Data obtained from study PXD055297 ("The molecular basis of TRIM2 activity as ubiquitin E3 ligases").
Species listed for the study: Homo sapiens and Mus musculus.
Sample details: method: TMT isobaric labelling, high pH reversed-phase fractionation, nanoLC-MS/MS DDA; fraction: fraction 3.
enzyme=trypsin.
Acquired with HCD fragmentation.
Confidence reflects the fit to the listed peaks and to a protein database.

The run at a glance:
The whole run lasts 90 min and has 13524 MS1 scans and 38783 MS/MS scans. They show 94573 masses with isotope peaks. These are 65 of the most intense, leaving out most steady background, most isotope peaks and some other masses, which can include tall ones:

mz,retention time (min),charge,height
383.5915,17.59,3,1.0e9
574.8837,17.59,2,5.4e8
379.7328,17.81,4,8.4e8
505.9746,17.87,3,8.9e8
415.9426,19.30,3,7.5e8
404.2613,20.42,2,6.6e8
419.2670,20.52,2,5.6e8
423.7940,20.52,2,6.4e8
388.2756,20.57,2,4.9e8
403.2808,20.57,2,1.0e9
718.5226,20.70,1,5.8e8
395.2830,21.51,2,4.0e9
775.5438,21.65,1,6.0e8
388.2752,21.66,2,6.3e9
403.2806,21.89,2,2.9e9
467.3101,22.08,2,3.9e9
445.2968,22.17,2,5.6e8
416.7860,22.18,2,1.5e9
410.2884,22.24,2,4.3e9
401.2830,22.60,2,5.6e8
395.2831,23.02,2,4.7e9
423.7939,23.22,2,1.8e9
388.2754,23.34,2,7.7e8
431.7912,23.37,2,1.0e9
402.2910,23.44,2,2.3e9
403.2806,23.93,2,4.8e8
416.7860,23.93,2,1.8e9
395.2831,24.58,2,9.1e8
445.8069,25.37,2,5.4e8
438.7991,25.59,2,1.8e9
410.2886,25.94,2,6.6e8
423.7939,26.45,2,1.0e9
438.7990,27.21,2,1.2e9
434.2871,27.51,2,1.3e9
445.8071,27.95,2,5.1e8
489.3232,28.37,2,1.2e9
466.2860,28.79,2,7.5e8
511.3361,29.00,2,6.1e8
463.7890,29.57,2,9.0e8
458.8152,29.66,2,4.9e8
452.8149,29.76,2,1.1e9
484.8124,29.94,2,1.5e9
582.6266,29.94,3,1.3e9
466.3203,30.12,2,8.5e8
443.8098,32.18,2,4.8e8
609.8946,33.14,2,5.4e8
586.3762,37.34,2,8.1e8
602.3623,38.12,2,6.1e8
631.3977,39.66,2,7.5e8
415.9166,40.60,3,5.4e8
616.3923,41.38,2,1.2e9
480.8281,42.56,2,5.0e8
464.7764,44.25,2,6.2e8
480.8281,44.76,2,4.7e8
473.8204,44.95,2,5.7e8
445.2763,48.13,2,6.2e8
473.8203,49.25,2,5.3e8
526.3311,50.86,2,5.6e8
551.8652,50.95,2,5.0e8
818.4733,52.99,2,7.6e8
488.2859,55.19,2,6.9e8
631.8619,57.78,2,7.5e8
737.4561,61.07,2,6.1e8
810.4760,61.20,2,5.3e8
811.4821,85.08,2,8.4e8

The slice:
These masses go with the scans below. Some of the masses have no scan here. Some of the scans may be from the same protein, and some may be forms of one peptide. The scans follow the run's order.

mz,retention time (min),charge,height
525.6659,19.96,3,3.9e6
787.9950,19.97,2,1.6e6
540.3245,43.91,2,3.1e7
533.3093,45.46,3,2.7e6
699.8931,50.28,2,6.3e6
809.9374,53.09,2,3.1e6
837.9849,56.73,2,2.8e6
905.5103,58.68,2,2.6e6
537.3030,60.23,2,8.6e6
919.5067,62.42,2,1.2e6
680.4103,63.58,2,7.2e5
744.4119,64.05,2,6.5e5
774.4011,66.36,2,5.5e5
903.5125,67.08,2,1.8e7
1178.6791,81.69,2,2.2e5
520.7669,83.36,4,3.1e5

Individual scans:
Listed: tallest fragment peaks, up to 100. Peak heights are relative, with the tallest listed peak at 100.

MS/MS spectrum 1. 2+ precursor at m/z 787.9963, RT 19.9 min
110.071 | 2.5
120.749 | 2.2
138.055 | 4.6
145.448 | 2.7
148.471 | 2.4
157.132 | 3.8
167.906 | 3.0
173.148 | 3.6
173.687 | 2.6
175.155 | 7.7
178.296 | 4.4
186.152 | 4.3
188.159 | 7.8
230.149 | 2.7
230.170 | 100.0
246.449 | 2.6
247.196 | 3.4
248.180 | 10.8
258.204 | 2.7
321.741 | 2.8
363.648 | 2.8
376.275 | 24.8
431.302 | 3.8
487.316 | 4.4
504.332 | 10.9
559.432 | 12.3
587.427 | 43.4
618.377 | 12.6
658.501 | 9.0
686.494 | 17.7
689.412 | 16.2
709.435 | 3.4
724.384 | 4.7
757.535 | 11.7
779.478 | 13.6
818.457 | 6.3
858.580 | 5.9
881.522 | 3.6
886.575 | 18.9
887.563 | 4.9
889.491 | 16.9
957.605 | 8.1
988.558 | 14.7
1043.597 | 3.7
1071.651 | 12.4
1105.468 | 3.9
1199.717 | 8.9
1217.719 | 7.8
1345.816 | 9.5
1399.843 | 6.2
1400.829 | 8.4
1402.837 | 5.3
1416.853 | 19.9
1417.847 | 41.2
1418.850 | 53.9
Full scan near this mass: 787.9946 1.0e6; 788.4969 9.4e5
Ion assignments: {"230.17": "whole tag", "587.43": "b1+", "376.28": "y1+", "886.58": "b4+", "686.49": "b2+", "889.49": "y6+", "689.41": "y4+", "988.56": "y7+", "779.48": "prec-NH3++", "618.38": "y3+", "1071.65": "b6+", "559.43": "a1+", "757.54": "b3+", "504.33": "y2+", "658.50": "a2+", "1199.72": "b7+", "957.61": "b5+", "818.46": "y5+", "858.58": "a4+"}
Call: (tmt)-K(tmt)VAEANQK(tmt) 0.99

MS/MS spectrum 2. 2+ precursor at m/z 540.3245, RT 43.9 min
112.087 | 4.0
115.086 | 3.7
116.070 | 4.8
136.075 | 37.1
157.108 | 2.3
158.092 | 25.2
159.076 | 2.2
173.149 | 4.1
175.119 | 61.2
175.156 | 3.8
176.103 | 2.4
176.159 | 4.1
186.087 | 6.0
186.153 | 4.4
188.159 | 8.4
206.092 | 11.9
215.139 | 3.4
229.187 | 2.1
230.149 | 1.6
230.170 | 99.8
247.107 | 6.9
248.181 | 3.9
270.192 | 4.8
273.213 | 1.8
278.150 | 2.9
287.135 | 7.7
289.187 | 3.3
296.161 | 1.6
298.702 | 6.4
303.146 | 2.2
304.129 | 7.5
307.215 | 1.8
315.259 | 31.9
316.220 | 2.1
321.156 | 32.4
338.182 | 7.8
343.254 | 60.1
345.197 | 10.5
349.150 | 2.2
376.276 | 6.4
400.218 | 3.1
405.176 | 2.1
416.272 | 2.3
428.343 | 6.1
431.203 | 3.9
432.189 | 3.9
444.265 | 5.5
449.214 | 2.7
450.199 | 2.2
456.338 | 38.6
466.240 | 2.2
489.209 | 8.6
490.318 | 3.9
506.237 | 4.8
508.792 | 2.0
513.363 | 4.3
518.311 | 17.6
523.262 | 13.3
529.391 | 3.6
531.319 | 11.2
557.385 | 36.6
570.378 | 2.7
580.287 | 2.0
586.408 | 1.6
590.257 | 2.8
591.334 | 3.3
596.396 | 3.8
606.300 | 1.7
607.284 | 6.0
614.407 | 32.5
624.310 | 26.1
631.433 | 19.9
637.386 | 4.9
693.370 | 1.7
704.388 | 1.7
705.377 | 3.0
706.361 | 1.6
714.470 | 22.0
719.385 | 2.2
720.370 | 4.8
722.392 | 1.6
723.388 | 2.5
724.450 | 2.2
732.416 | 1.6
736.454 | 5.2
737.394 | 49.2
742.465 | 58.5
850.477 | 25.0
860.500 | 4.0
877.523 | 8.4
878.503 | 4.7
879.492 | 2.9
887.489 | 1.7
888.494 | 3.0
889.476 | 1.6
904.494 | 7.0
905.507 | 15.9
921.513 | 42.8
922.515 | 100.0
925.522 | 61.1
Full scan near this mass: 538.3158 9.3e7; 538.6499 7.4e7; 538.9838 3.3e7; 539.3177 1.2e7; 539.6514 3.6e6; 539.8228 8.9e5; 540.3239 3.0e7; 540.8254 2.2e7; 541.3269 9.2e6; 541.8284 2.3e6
Ion assignments: {"230.17": "whole tag", "175.12": "y1+", "343.25": "b1+", "742.47": "b5+", "737.39": "y6+", "456.34": "b2+", "136.08": "immonium Y", "557.39": "b3+", "614.41": "b4+", "321.16": "y2-NH3+", "315.26": "a1+", "624.31": "y5+", "158.09": "y1-NH3+", "714.47": "a5+", "523.26": "y4+", "531.32": "prec-H2O++", "338.18": "y2+", "287.14": "internal TGQ", "428.34": "a2+", "186.09": "internal GQ", "607.28": "y5-NH3+", "506.24": "y4-NH3+", "720.37": "y6-NH3+", "112.09": "immonium R-NH3", "596.40": "b4-H2O+", "529.39": "a3+", "215.14": "internal LT", "400.22": "internal LTGQ", "888.49": "b6-NH3+", "449.21": "y3-NH3+", "157.11": "y1-H2O+", "466.24": "y3+", "724.45": "b5-H2O+", "719.39": "y6-H2O+", "450.20": "internal TGQY", "159.08": "internal TG", "349.15": "internal GQY", "606.30": "y5-H2O+", "586.41": "a4+"}
Call: (tmt)-LLTGQYR 0.99

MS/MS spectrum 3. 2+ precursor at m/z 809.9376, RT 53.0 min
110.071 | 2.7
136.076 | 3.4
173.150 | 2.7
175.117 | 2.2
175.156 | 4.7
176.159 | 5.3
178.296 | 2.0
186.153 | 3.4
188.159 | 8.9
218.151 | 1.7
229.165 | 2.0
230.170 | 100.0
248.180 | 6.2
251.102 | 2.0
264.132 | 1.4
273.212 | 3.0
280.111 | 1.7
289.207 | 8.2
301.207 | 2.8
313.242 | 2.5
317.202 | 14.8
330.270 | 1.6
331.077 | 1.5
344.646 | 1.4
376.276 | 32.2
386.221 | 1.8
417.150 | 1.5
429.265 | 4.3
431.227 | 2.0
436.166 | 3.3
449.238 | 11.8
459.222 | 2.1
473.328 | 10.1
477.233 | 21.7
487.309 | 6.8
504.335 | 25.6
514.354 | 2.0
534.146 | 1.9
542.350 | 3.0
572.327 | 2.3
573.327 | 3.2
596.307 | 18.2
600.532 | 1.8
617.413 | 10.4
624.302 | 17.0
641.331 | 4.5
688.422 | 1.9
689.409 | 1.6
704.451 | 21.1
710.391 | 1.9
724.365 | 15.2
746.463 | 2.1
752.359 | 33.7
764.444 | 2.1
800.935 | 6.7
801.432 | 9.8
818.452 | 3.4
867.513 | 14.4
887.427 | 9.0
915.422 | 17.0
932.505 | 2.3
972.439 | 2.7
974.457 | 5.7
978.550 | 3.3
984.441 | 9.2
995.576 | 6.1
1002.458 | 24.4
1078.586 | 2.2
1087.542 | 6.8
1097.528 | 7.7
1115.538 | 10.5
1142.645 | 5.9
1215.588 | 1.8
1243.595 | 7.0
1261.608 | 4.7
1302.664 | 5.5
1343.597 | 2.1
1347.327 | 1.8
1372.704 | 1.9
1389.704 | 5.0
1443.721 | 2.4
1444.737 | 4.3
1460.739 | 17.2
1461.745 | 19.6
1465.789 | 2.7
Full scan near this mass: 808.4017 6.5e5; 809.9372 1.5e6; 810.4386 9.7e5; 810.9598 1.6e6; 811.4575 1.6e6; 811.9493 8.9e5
Ion assignments: {"230.17": "whole tag", "752.36": "b4+", "376.28": "y1+", "504.34": "y2+", "1002.46": "b6+", "477.23": "b2+", "704.45": "y4+", "596.31": "a3+", "915.42": "b5+", "624.30": "b3+", "724.37": "a4+", "317.20": "b1+", "867.51": "y5+", "449.24": "a2+", "1115.54": "b7+", "617.41": "y3+", "801.43": "prec-H2O++ isotope", "984.44": "b6-H2O+", "887.43": "a5+", "289.21": "a1+", "1097.53": "b7-H2O+", "1243.60": "b8+", "487.31": "y2-NH3+", "1087.54": "a7+", "800.94": "prec-H2O++", "995.58": "y6+", "1142.65": "y7+", "974.46": "a6+", "1302.66": "y8+", "136.08": "immonium Y", "978.55": "y6-NH3+", "436.17": "internal C(cam)FQ", "459.22": "b2-H2O+", "251.10": "internal YS"}
Call: (tmt)-SC(cam)FQYSIQK(tmt) 0.99

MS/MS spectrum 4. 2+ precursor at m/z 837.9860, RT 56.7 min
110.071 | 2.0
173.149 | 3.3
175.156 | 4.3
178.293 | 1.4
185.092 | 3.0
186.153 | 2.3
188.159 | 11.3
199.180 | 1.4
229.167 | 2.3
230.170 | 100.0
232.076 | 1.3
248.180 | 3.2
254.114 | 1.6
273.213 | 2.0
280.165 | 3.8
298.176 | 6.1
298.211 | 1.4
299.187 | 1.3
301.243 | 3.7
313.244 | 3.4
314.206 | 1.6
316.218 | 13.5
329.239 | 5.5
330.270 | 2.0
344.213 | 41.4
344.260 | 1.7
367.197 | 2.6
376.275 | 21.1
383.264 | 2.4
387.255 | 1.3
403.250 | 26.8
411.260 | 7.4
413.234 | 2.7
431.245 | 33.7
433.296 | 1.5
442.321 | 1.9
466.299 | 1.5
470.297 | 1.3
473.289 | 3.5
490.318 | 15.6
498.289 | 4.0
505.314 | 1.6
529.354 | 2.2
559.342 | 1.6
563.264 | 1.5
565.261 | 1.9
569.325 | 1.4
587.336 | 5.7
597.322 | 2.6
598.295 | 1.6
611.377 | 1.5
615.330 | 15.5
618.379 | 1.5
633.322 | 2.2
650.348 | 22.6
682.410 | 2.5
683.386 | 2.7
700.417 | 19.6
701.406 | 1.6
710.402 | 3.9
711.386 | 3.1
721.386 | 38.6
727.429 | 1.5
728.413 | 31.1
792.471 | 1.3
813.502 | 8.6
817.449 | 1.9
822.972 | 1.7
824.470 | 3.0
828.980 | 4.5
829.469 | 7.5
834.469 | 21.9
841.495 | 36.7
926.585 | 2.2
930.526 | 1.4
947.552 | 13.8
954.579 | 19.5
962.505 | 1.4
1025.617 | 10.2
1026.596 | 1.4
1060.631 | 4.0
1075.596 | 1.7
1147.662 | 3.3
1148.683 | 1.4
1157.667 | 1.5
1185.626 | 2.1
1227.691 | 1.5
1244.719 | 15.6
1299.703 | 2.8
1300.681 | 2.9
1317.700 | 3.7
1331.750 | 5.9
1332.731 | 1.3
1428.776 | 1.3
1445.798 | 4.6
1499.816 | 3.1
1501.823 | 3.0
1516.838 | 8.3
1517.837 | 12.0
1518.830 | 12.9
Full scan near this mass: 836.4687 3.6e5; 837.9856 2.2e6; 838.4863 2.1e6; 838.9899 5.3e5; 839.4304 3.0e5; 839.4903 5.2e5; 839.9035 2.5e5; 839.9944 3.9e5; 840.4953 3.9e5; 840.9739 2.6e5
Ion assignments: {"230.17": "whole tag", "344.21": "b1+", "721.39": "y4+", "841.50": "b6+", "431.25": "b2+", "728.41": "b5+", "403.25": "a2+", "650.35": "y3+", "834.47": "y5+", "376.28": "y1+", "700.42": "a5+", "954.58": "b7+", "1244.72": "y9+", "490.32": "y2+", "615.33": "b4+", "947.55": "y6+", "316.22": "a1+", "1025.62": "b8+", "813.50": "a6+", "829.47": "prec-NH3++", "411.26": "internal PSLL", "298.18": "internal PSL", "1331.75": "y10+", "587.34": "a4+", "828.98": "prec-H2O++", "1060.63": "y7+", "710.40": "b5-H2O+", "280.17": "internal PSL-H2O", "473.29": "y2-NH3+", "1147.66": "y8+", "711.39": "b5-NH3+", "824.47": "b6-NH3+", "185.09": "internal SP", "413.23": "b2-H2O+", "597.32": "b4-H2O+", "926.59": "a7+", "633.32": "y3-NH3+", "817.45": "y5-NH3+", "314.21": "internal SLL", "1227.69": "y9-NH3+", "298.21": "internal LIA", "930.53": "y6-NH3+", "232.08": "internal AC(cam)"}
Call: (tmt)-NSPSLLIAC(cam)NK(tmt) 0.99

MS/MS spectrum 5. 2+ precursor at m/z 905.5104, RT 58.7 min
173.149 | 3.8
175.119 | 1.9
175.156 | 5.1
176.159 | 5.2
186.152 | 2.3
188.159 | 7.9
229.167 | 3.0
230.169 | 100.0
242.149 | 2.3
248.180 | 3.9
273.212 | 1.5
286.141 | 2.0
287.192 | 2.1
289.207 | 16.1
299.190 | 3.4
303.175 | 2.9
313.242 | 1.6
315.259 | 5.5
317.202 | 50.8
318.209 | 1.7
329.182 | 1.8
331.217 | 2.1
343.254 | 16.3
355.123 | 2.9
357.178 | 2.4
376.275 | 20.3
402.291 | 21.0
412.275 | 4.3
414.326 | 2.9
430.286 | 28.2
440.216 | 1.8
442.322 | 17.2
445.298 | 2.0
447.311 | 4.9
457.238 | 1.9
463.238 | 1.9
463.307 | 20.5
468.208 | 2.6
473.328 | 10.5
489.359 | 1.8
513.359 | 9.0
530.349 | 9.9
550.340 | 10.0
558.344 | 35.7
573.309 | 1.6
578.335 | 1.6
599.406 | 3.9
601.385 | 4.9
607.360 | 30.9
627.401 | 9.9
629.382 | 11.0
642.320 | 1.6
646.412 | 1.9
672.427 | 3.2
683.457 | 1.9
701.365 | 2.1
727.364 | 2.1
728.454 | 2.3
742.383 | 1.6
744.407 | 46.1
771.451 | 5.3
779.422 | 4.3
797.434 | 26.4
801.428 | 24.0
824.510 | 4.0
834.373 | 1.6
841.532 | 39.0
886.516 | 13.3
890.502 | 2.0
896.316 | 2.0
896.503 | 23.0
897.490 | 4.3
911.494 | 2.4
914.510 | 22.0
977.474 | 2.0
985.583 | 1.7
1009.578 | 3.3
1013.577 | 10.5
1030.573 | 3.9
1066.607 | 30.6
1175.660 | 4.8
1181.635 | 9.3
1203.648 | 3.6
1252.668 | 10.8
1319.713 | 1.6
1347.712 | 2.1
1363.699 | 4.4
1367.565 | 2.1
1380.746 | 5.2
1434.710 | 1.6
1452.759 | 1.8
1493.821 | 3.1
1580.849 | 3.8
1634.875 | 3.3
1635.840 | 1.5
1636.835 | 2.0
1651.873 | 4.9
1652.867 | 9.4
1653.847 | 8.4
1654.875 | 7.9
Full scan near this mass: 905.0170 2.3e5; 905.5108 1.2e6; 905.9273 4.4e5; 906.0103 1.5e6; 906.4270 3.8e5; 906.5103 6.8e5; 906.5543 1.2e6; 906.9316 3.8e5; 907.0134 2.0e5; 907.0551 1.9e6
Ion assignments: {"230.17": "whole tag", "317.20": "b1+", "744.41": "b5+", "558.34": "b3+", "607.36": "y4+", "1066.61": "y8+", "430.29": "b2+", "797.43": "y5+", "801.43": "b6+", "896.50": "y6+", "914.51": "b7+", "402.29": "a2+", "463.31": "y2+", "376.28": "y1+", "289.21": "a1+", "886.52": "a7+", "629.38": "b4+", "1252.67": "y10+", "1013.58": "b8+", "550.34": "y3+", "530.35": "a3+", "1181.64": "y9+", "601.39": "a4+", "1175.66": "a9+", "1363.70": "y11-NH3+", "897.49": "b7-NH3+", "412.28": "b2-H2O+", "779.42": "y5-H2O+", "1203.65": "b9+", "1009.58": "y7+", "1493.82": "y12+", "357.18": "internal ADGL", "242.15": "internal IQ", "1347.71": "b11+", "286.14": "internal DGL", "445.30": "y2-H2O+", "985.58": "a8+", "1319.71": "a11+"}
Call: (tmt)-SIQADGLVW(kyn)GSSK(tmt) 0.90

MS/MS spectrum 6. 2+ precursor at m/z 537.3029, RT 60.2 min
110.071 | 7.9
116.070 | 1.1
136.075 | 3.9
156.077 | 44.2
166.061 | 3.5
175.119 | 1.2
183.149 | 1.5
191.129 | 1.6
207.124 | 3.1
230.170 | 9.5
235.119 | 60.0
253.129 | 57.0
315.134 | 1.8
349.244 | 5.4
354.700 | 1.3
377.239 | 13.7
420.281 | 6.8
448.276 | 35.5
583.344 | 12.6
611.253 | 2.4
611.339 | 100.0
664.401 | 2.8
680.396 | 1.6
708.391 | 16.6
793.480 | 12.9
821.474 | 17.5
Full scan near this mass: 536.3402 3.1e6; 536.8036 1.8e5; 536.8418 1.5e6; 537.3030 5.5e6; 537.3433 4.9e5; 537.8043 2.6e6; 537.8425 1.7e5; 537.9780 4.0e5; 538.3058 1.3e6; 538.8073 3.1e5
Ion assignments: {"611.34": "b3+", "235.12": "y2-H2O+", "253.13": "y2+", "156.08": "y1+", "448.28": "b2+", "821.47": "b5+", "708.39": "b4+", "377.24": "b1+", "793.48": "a5+", "583.34": "a3+", "230.17": "whole tag", "110.07": "immonium H", "420.28": "a2+", "349.24": "a1+", "136.08": "immonium Y", "680.40": "a4+"}
Call: (tmt)-FAYPIPH 0.99

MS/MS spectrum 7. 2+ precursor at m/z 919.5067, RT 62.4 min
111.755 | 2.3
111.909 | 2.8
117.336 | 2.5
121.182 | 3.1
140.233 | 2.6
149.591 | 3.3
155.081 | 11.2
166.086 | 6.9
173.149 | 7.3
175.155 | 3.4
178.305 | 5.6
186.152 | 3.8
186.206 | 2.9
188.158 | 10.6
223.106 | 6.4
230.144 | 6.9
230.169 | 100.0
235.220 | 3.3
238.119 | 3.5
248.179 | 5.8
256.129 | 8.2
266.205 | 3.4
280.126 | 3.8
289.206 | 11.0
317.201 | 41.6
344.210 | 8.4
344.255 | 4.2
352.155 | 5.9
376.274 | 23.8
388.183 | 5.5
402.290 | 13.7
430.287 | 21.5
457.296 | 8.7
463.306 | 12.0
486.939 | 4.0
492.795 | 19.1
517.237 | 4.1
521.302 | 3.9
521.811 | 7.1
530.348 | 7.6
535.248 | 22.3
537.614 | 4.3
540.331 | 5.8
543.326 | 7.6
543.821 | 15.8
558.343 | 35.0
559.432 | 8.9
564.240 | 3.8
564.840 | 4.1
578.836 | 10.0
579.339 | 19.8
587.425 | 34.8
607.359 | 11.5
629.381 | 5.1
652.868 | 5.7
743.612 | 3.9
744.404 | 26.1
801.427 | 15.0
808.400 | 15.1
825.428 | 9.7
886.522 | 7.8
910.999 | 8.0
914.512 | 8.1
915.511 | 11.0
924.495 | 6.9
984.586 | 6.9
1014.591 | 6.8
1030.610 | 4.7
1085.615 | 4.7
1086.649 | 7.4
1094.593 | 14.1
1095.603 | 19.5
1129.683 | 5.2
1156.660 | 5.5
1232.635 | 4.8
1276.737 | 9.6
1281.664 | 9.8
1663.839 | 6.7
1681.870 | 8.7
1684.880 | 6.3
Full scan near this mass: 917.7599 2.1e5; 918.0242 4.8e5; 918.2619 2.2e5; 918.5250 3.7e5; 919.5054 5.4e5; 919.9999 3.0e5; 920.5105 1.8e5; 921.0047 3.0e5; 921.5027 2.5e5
Against scan 5, the neutral mass is about 27.99 Da heavier. Shared peaks include that scan's b3+, b4+, b5+, b6+, b7+, y1+, y2+ and y4+. Moved by the same mass: scan 5's y5+ to 825.43, y6+ to 924.50, y8+ to 1094.59.
Ion assignments: {"230.17": "whole tag", "317.20": "b1+", "558.34": "b3+", "744.40": "b5+", "376.27": "y1+", "430.29": "b2+", "808.40": "y5-NH3+", "801.43": "b6+", "1094.59": "y8+", "402.29": "a2+", "463.31": "y2+", "607.36": "y4+", "289.21": "a1+", "825.43": "y5+", "914.51": "b7+", "530.35": "a3+", "924.50": "y6+", "540.33": "b3-H2O+", "629.38": "b4+"}
Call: (tmt)-SIQADGLVW(diox)GSSK(tmt) 0.90

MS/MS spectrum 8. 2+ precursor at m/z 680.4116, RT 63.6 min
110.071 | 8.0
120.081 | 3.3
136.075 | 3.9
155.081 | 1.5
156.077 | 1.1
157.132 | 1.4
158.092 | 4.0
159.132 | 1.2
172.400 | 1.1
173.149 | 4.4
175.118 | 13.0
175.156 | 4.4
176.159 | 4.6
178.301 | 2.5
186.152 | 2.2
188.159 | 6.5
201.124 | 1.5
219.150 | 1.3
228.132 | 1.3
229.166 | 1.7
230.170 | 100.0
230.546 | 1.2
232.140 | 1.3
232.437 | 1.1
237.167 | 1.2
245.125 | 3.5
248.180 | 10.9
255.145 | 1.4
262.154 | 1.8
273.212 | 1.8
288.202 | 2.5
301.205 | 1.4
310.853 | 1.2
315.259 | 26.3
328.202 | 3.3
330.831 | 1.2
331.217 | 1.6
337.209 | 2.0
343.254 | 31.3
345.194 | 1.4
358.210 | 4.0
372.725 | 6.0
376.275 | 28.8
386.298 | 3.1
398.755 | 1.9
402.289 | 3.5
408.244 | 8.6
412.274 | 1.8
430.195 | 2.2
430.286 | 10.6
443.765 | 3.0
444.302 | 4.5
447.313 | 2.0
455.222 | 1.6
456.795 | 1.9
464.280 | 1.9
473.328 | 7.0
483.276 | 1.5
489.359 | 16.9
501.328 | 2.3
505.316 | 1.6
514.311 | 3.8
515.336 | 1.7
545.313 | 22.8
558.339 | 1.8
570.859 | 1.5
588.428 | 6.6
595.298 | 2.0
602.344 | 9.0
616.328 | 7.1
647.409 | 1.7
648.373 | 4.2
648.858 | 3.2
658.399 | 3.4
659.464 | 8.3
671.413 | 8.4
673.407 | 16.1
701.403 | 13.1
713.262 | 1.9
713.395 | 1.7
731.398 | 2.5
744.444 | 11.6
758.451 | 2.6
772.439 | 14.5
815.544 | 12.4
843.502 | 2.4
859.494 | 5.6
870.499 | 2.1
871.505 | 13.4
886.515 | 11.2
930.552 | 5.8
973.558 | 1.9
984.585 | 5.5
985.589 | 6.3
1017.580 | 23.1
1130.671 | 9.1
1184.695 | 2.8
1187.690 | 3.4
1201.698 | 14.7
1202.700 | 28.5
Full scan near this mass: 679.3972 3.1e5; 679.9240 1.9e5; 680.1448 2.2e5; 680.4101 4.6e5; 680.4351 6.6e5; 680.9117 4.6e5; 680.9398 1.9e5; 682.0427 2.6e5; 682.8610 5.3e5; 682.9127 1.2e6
Ion assignments: {"230.17": "whole tag", "343.25": "b1+", "315.26": "a1+", "1017.58": "y11+", "673.41": "b5+", "175.12": "y1+", "744.44": "b6+", "886.52": "b8+", "430.29": "b2+", "671.41": "prec-H2O++", "473.33": "a3+", "985.59": "b9+", "859.49": "y9+", "358.21": "y3-NH3+", "158.09": "y1-NH3+", "245.13": "y2-NH3+", "402.29": "a2+", "758.45": "y8+", "501.33": "b3+", "412.27": "b2-H2O+", "262.15": "y2+"}
Call: (tmt)-ISATAAAAVLSR 0.99

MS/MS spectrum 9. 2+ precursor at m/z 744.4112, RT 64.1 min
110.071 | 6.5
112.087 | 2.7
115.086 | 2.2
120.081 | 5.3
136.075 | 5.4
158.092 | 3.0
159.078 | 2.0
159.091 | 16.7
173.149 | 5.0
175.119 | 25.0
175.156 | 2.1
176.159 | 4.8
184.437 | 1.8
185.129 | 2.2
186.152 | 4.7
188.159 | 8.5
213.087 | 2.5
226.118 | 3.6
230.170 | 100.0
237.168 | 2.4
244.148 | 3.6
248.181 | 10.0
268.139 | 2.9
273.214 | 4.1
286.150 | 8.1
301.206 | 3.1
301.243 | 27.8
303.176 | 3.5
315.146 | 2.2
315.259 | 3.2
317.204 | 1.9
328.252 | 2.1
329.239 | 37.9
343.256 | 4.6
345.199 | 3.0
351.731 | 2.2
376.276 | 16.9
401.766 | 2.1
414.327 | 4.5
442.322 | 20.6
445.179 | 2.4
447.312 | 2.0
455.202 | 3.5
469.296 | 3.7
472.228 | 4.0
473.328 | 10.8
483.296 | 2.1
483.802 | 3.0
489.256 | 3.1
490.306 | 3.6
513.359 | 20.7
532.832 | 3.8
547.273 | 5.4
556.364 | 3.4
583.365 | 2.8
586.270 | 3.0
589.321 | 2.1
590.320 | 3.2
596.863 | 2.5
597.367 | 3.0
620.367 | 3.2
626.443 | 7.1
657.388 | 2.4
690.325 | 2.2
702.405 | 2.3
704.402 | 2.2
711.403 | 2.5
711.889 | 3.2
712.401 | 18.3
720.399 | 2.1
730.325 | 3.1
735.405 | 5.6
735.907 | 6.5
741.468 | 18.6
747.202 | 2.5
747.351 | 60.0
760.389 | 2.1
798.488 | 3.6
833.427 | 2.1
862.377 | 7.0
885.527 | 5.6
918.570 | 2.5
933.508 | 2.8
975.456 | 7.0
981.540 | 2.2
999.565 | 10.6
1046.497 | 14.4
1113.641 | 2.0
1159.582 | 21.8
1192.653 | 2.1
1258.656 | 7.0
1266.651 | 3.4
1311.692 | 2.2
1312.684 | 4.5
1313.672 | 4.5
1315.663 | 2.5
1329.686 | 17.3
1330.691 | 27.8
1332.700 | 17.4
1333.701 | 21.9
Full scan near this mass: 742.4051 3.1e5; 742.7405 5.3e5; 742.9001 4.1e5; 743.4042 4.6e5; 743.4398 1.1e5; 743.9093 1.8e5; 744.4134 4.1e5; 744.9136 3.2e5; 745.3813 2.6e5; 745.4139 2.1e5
Ion assignments: {"230.17": "whole tag", "747.35": "y6+", "329.24": "b1+", "301.24": "a1+", "175.12": "y1+", "1159.58": "y10+", "513.36": "b3+", "442.32": "b2+", "741.47": "b5+", "159.09": "immonium W", "1046.50": "y9+", "999.57": "b8+", "286.15": "y2-NH3+", "626.44": "b4+", "862.38": "y7+", "975.46": "y8+", "735.91": "prec-H2O++ isotope", "735.41": "prec-H2O++", "885.53": "b7+", "414.33": "a2+", "472.23": "y3-NH3+", "798.49": "b6+", "303.18": "y2+", "730.33": "y6-NH3+", "489.26": "y3+", "586.27": "y4-NH3+", "158.09": "y1-NH3+", "112.09": "immonium R-NH3", "445.18": "internal GSNW", "185.13": "internal LA", "315.15": "internal WQ", "690.33": "y5+"}
Call: (tmt)-VLALDGSNWQR 0.99

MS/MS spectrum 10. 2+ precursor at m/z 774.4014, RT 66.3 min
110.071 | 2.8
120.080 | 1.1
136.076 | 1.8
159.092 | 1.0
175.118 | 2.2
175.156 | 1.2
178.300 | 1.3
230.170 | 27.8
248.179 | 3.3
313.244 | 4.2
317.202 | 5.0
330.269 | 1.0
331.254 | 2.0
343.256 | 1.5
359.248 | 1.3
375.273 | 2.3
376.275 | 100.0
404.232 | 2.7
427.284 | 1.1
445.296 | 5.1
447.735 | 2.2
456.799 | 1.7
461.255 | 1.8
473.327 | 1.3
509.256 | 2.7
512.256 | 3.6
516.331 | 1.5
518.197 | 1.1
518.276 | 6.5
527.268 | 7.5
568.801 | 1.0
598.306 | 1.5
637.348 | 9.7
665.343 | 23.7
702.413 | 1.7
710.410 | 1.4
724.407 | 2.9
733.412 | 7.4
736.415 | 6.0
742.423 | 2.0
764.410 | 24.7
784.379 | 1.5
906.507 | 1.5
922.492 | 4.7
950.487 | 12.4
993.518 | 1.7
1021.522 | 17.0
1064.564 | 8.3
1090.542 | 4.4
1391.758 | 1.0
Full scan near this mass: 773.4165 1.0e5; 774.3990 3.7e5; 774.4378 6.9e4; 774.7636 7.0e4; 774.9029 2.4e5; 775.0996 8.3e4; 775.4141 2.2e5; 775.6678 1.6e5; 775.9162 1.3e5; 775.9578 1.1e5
Ion assignments: {"376.28": "y1+", "230.17": "whole tag", "764.41": "b6+", "665.34": "b5+", "1021.52": "b8+", "950.49": "b7+", "637.35": "a5+", "527.27": "y2+", "518.28": "b4+", "736.42": "a6+", "317.20": "b1+", "922.49": "a7+", "509.26": "y2-H2O+", "404.23": "b2+", "461.26": "b3+", "598.31": "y3+", "784.38": "y4+", "359.25": "y1-NH3+", "120.08": "immonium F", "159.09": "immonium W"}
Call: (tmt)-SSGGFVWAC(triox)K(tmt) 0.90

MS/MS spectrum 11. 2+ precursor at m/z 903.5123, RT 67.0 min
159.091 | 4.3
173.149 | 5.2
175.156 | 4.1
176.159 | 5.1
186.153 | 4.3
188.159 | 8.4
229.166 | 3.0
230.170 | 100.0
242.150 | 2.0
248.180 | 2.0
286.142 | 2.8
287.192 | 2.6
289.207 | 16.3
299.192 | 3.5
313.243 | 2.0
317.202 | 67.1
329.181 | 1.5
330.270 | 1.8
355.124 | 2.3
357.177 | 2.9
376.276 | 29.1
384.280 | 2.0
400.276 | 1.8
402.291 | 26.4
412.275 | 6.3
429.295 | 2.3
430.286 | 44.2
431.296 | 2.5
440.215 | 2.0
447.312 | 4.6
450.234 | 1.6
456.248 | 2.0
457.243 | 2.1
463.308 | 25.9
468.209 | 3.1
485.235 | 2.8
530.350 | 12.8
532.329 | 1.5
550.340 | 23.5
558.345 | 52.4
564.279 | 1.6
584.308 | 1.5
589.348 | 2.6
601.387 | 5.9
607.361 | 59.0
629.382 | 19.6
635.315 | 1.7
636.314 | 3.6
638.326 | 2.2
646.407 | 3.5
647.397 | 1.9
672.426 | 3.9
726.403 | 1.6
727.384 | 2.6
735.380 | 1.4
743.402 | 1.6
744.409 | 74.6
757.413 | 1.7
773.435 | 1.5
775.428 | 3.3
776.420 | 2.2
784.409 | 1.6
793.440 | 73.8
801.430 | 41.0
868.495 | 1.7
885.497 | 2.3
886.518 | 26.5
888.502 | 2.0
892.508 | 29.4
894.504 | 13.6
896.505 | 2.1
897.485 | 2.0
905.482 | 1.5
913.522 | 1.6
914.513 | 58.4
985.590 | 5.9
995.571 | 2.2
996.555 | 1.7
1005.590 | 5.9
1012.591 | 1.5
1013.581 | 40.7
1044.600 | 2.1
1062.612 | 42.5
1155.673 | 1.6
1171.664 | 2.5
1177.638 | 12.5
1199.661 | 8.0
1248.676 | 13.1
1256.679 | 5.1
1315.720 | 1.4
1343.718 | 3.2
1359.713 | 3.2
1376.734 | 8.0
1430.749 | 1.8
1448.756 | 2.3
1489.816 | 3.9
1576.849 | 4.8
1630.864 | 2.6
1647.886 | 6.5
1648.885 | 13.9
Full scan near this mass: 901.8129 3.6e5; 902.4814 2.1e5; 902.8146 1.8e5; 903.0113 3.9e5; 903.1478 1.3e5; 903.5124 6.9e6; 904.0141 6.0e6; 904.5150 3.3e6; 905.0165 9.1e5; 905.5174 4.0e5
Compared with scan 5, this peptide measures about 4.00 Da lighter. The peaks in common include scan 5's b5+, b6+, b7+, b8+, y1+, y2+, y3+ and y4+. Moved by the same mass: scan 5's b9+ to 1199.66, b11+ to 1343.72, y5+ to 793.44, y6+ to 892.51, y7+ to 1005.59.
Ion assignments: {"230.17": "whole tag", "744.41": "b5+", "793.44": "y5+", "317.20": "b1+", "607.36": "y4+", "914.51": "b7+", "558.35": "b3+", "430.29": "b2+", "1062.61": "y8+", "801.43": "b6+", "1013.58": "b8+", "892.51": "y6+", "376.28": "y1+", "886.52": "a7+", "402.29": "a2+", "463.31": "y2+", "550.34": "y3+", "629.38": "b4+", "289.21": "a1+", "894.50": "prec-H2O++", "1248.68": "y10+", "530.35": "a3+", "1177.64": "y9+", "1376.73": "y11+", "1199.66": "b9+", "412.28": "b2-H2O+", "601.39": "a4+", "1005.59": "y7+", "985.59": "a8+", "1256.68": "b10+", "159.09": "immonium W", "1489.82": "y12+", "775.43": "y5-H2O+", "1359.71": "y11-NH3+", "1343.72": "b11+", "357.18": "internal ADGL", "286.14": "internal DGL", "589.35": "y4-H2O+", "727.38": "b5-NH3+", "1171.66": "a9+", "776.42": "y5-NH3+", "995.57": "b8-H2O+", "1044.60": "y8-H2O+", "896.51": "b7-H2O+", "897.49": "b7-NH3+", "242.15": "internal IQ", "1430.75": "b12+", "996.56": "b8-NH3+", "784.41": "b6-NH3+", "726.40": "b5-H2O+", "532.33": "y3-H2O+", "773.44": "a6+", "1315.72": "a11+"}
Call: (tmt)-SIQADGLVWGSSK(tmt) 0.99

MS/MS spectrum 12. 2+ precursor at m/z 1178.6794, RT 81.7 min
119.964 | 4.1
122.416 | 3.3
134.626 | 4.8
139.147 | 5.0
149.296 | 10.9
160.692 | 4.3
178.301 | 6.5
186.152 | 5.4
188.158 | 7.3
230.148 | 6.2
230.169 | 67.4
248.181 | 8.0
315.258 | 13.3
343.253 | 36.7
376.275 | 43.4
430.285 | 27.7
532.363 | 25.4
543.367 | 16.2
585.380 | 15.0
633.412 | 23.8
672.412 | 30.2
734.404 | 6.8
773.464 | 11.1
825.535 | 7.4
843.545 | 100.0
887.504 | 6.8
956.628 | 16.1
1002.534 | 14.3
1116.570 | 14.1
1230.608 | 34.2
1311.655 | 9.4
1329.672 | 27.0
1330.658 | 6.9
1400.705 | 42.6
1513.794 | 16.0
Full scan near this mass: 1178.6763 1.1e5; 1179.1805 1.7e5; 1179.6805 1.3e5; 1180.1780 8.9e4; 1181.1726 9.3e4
Ion assignments: {"843.55": "y6+", "230.17": "whole tag", "376.28": "y1+", "1400.71": "b11+", "343.25": "b1+", "1230.61": "b9+", "672.41": "b4+", "430.29": "b2+", "1329.67": "b10+", "532.36": "y3+", "633.41": "y4+", "543.37": "b3+", "956.63": "y7+", "1513.79": "b12+", "315.26": "a1+", "773.46": "b5+", "1311.66": "b10-H2O+", "825.54": "y6-H2O+", "887.50": "b6+"}
Call: (tmt)-ISLETNNNDVAIPLTGVK(tmt) 0.98

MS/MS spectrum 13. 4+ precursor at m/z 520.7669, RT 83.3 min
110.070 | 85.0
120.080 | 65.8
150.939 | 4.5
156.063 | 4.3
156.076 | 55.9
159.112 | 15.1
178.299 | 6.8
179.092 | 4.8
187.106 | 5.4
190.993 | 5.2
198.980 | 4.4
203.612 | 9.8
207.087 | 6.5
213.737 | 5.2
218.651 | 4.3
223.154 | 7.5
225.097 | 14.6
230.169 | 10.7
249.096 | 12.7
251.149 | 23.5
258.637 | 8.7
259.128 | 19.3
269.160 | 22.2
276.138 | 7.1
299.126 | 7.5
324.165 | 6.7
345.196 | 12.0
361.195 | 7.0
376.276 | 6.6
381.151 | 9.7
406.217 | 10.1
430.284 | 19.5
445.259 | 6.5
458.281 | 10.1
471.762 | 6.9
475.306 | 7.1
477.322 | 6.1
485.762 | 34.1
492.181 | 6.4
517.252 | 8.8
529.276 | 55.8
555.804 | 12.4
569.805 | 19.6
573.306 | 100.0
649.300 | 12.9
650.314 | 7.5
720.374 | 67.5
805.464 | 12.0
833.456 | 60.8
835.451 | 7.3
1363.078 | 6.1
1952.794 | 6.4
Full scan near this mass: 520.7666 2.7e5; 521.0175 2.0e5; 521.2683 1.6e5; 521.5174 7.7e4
Ion assignments: {"573.31": "b3+", "110.07": "immonium H", "720.37": "b4+", "120.08": "immonium F", "833.46": "b5+", "156.08": "y1+", "529.28": "b7++", "485.76": "b6++", "251.15": "y2-H2O+", "269.16": "y2+", "569.81": "b8-H2O++", "430.28": "a2+", "259.13": "y4-NH3++", "159.11": "internal SV-CO", "225.10": "internal HS", "649.30": "y5+", "805.46": "a5+", "345.20": "b1+", "230.17": "whole tag", "458.28": "b2+", "406.22": "y3+", "203.61": "y3++", "381.15": "internal DQH", "517.25": "y4-NH3+", "324.17": "internal HSV", "207.09": "internal HS-H2O", "187.11": "internal SV"}
Call: (tmt)-DLDFLHSVFQDQHLH 0.99

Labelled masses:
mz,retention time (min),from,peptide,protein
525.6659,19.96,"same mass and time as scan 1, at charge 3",(tmt)-K(tmt)VAEANQK(tmt),Prpf31
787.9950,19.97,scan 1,(tmt)-K(tmt)VAEANQK(tmt),Prpf31
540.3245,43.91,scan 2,(tmt)-LLTGQYR,Srprb
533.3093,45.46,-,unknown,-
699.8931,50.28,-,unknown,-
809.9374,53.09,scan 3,(tmt)-SC(cam)FQYSIQK(tmt),Idh2
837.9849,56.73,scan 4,(tmt)-NSPSLLIAC(cam)NK(tmt),Srprb
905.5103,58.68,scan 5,(tmt)-SIQADGLVW(kyn)GSSK(tmt),Eef1b (or a close relative)
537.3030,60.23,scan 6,(tmt)-FAYPIPH,Cask
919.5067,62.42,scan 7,(tmt)-SIQADGLVW(diox)GSSK(tmt),Eef1b (or a close relative)
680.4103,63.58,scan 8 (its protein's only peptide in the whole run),(tmt)-ISATAAAAVLSR,Gatad2a (rests on one peptide)
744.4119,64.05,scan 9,(tmt)-VLALDGSNWQR,Fbxl20
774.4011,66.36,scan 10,(tmt)-SSGGFVWAC(triox)K(tmt),Idh2
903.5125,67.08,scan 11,(tmt)-SIQADGLVWGSSK(tmt),Eef1b (or a close relative)
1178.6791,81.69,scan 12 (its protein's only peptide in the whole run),(tmt)-ISLETNNNDVAIPLTGVK(tmt),Lrp5 (rests on one peptide)
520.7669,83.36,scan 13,(tmt)-DLDFLHSVFQDQHLH,Cask

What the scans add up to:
- Scans 2 and 4: 2 peptides of Signal recognition particle receptor subunit beta (Srprb, P47758). These scans cover residues 82-88 and 169-179 of its 269 residues.
- Scans 3 and 10: 2 peptides of Isocitrate dehydrogenase [NADP], mitochondrial (Idh2, P54071). These scans cover residues 234-242 and 300-309 of its 452 residues.
- Scans 6 and 13: 2 peptides of Peripheral plasma membrane protein CASK (Cask, O70589). These scans cover residues 367-381 and 767-773 of its 926 residues.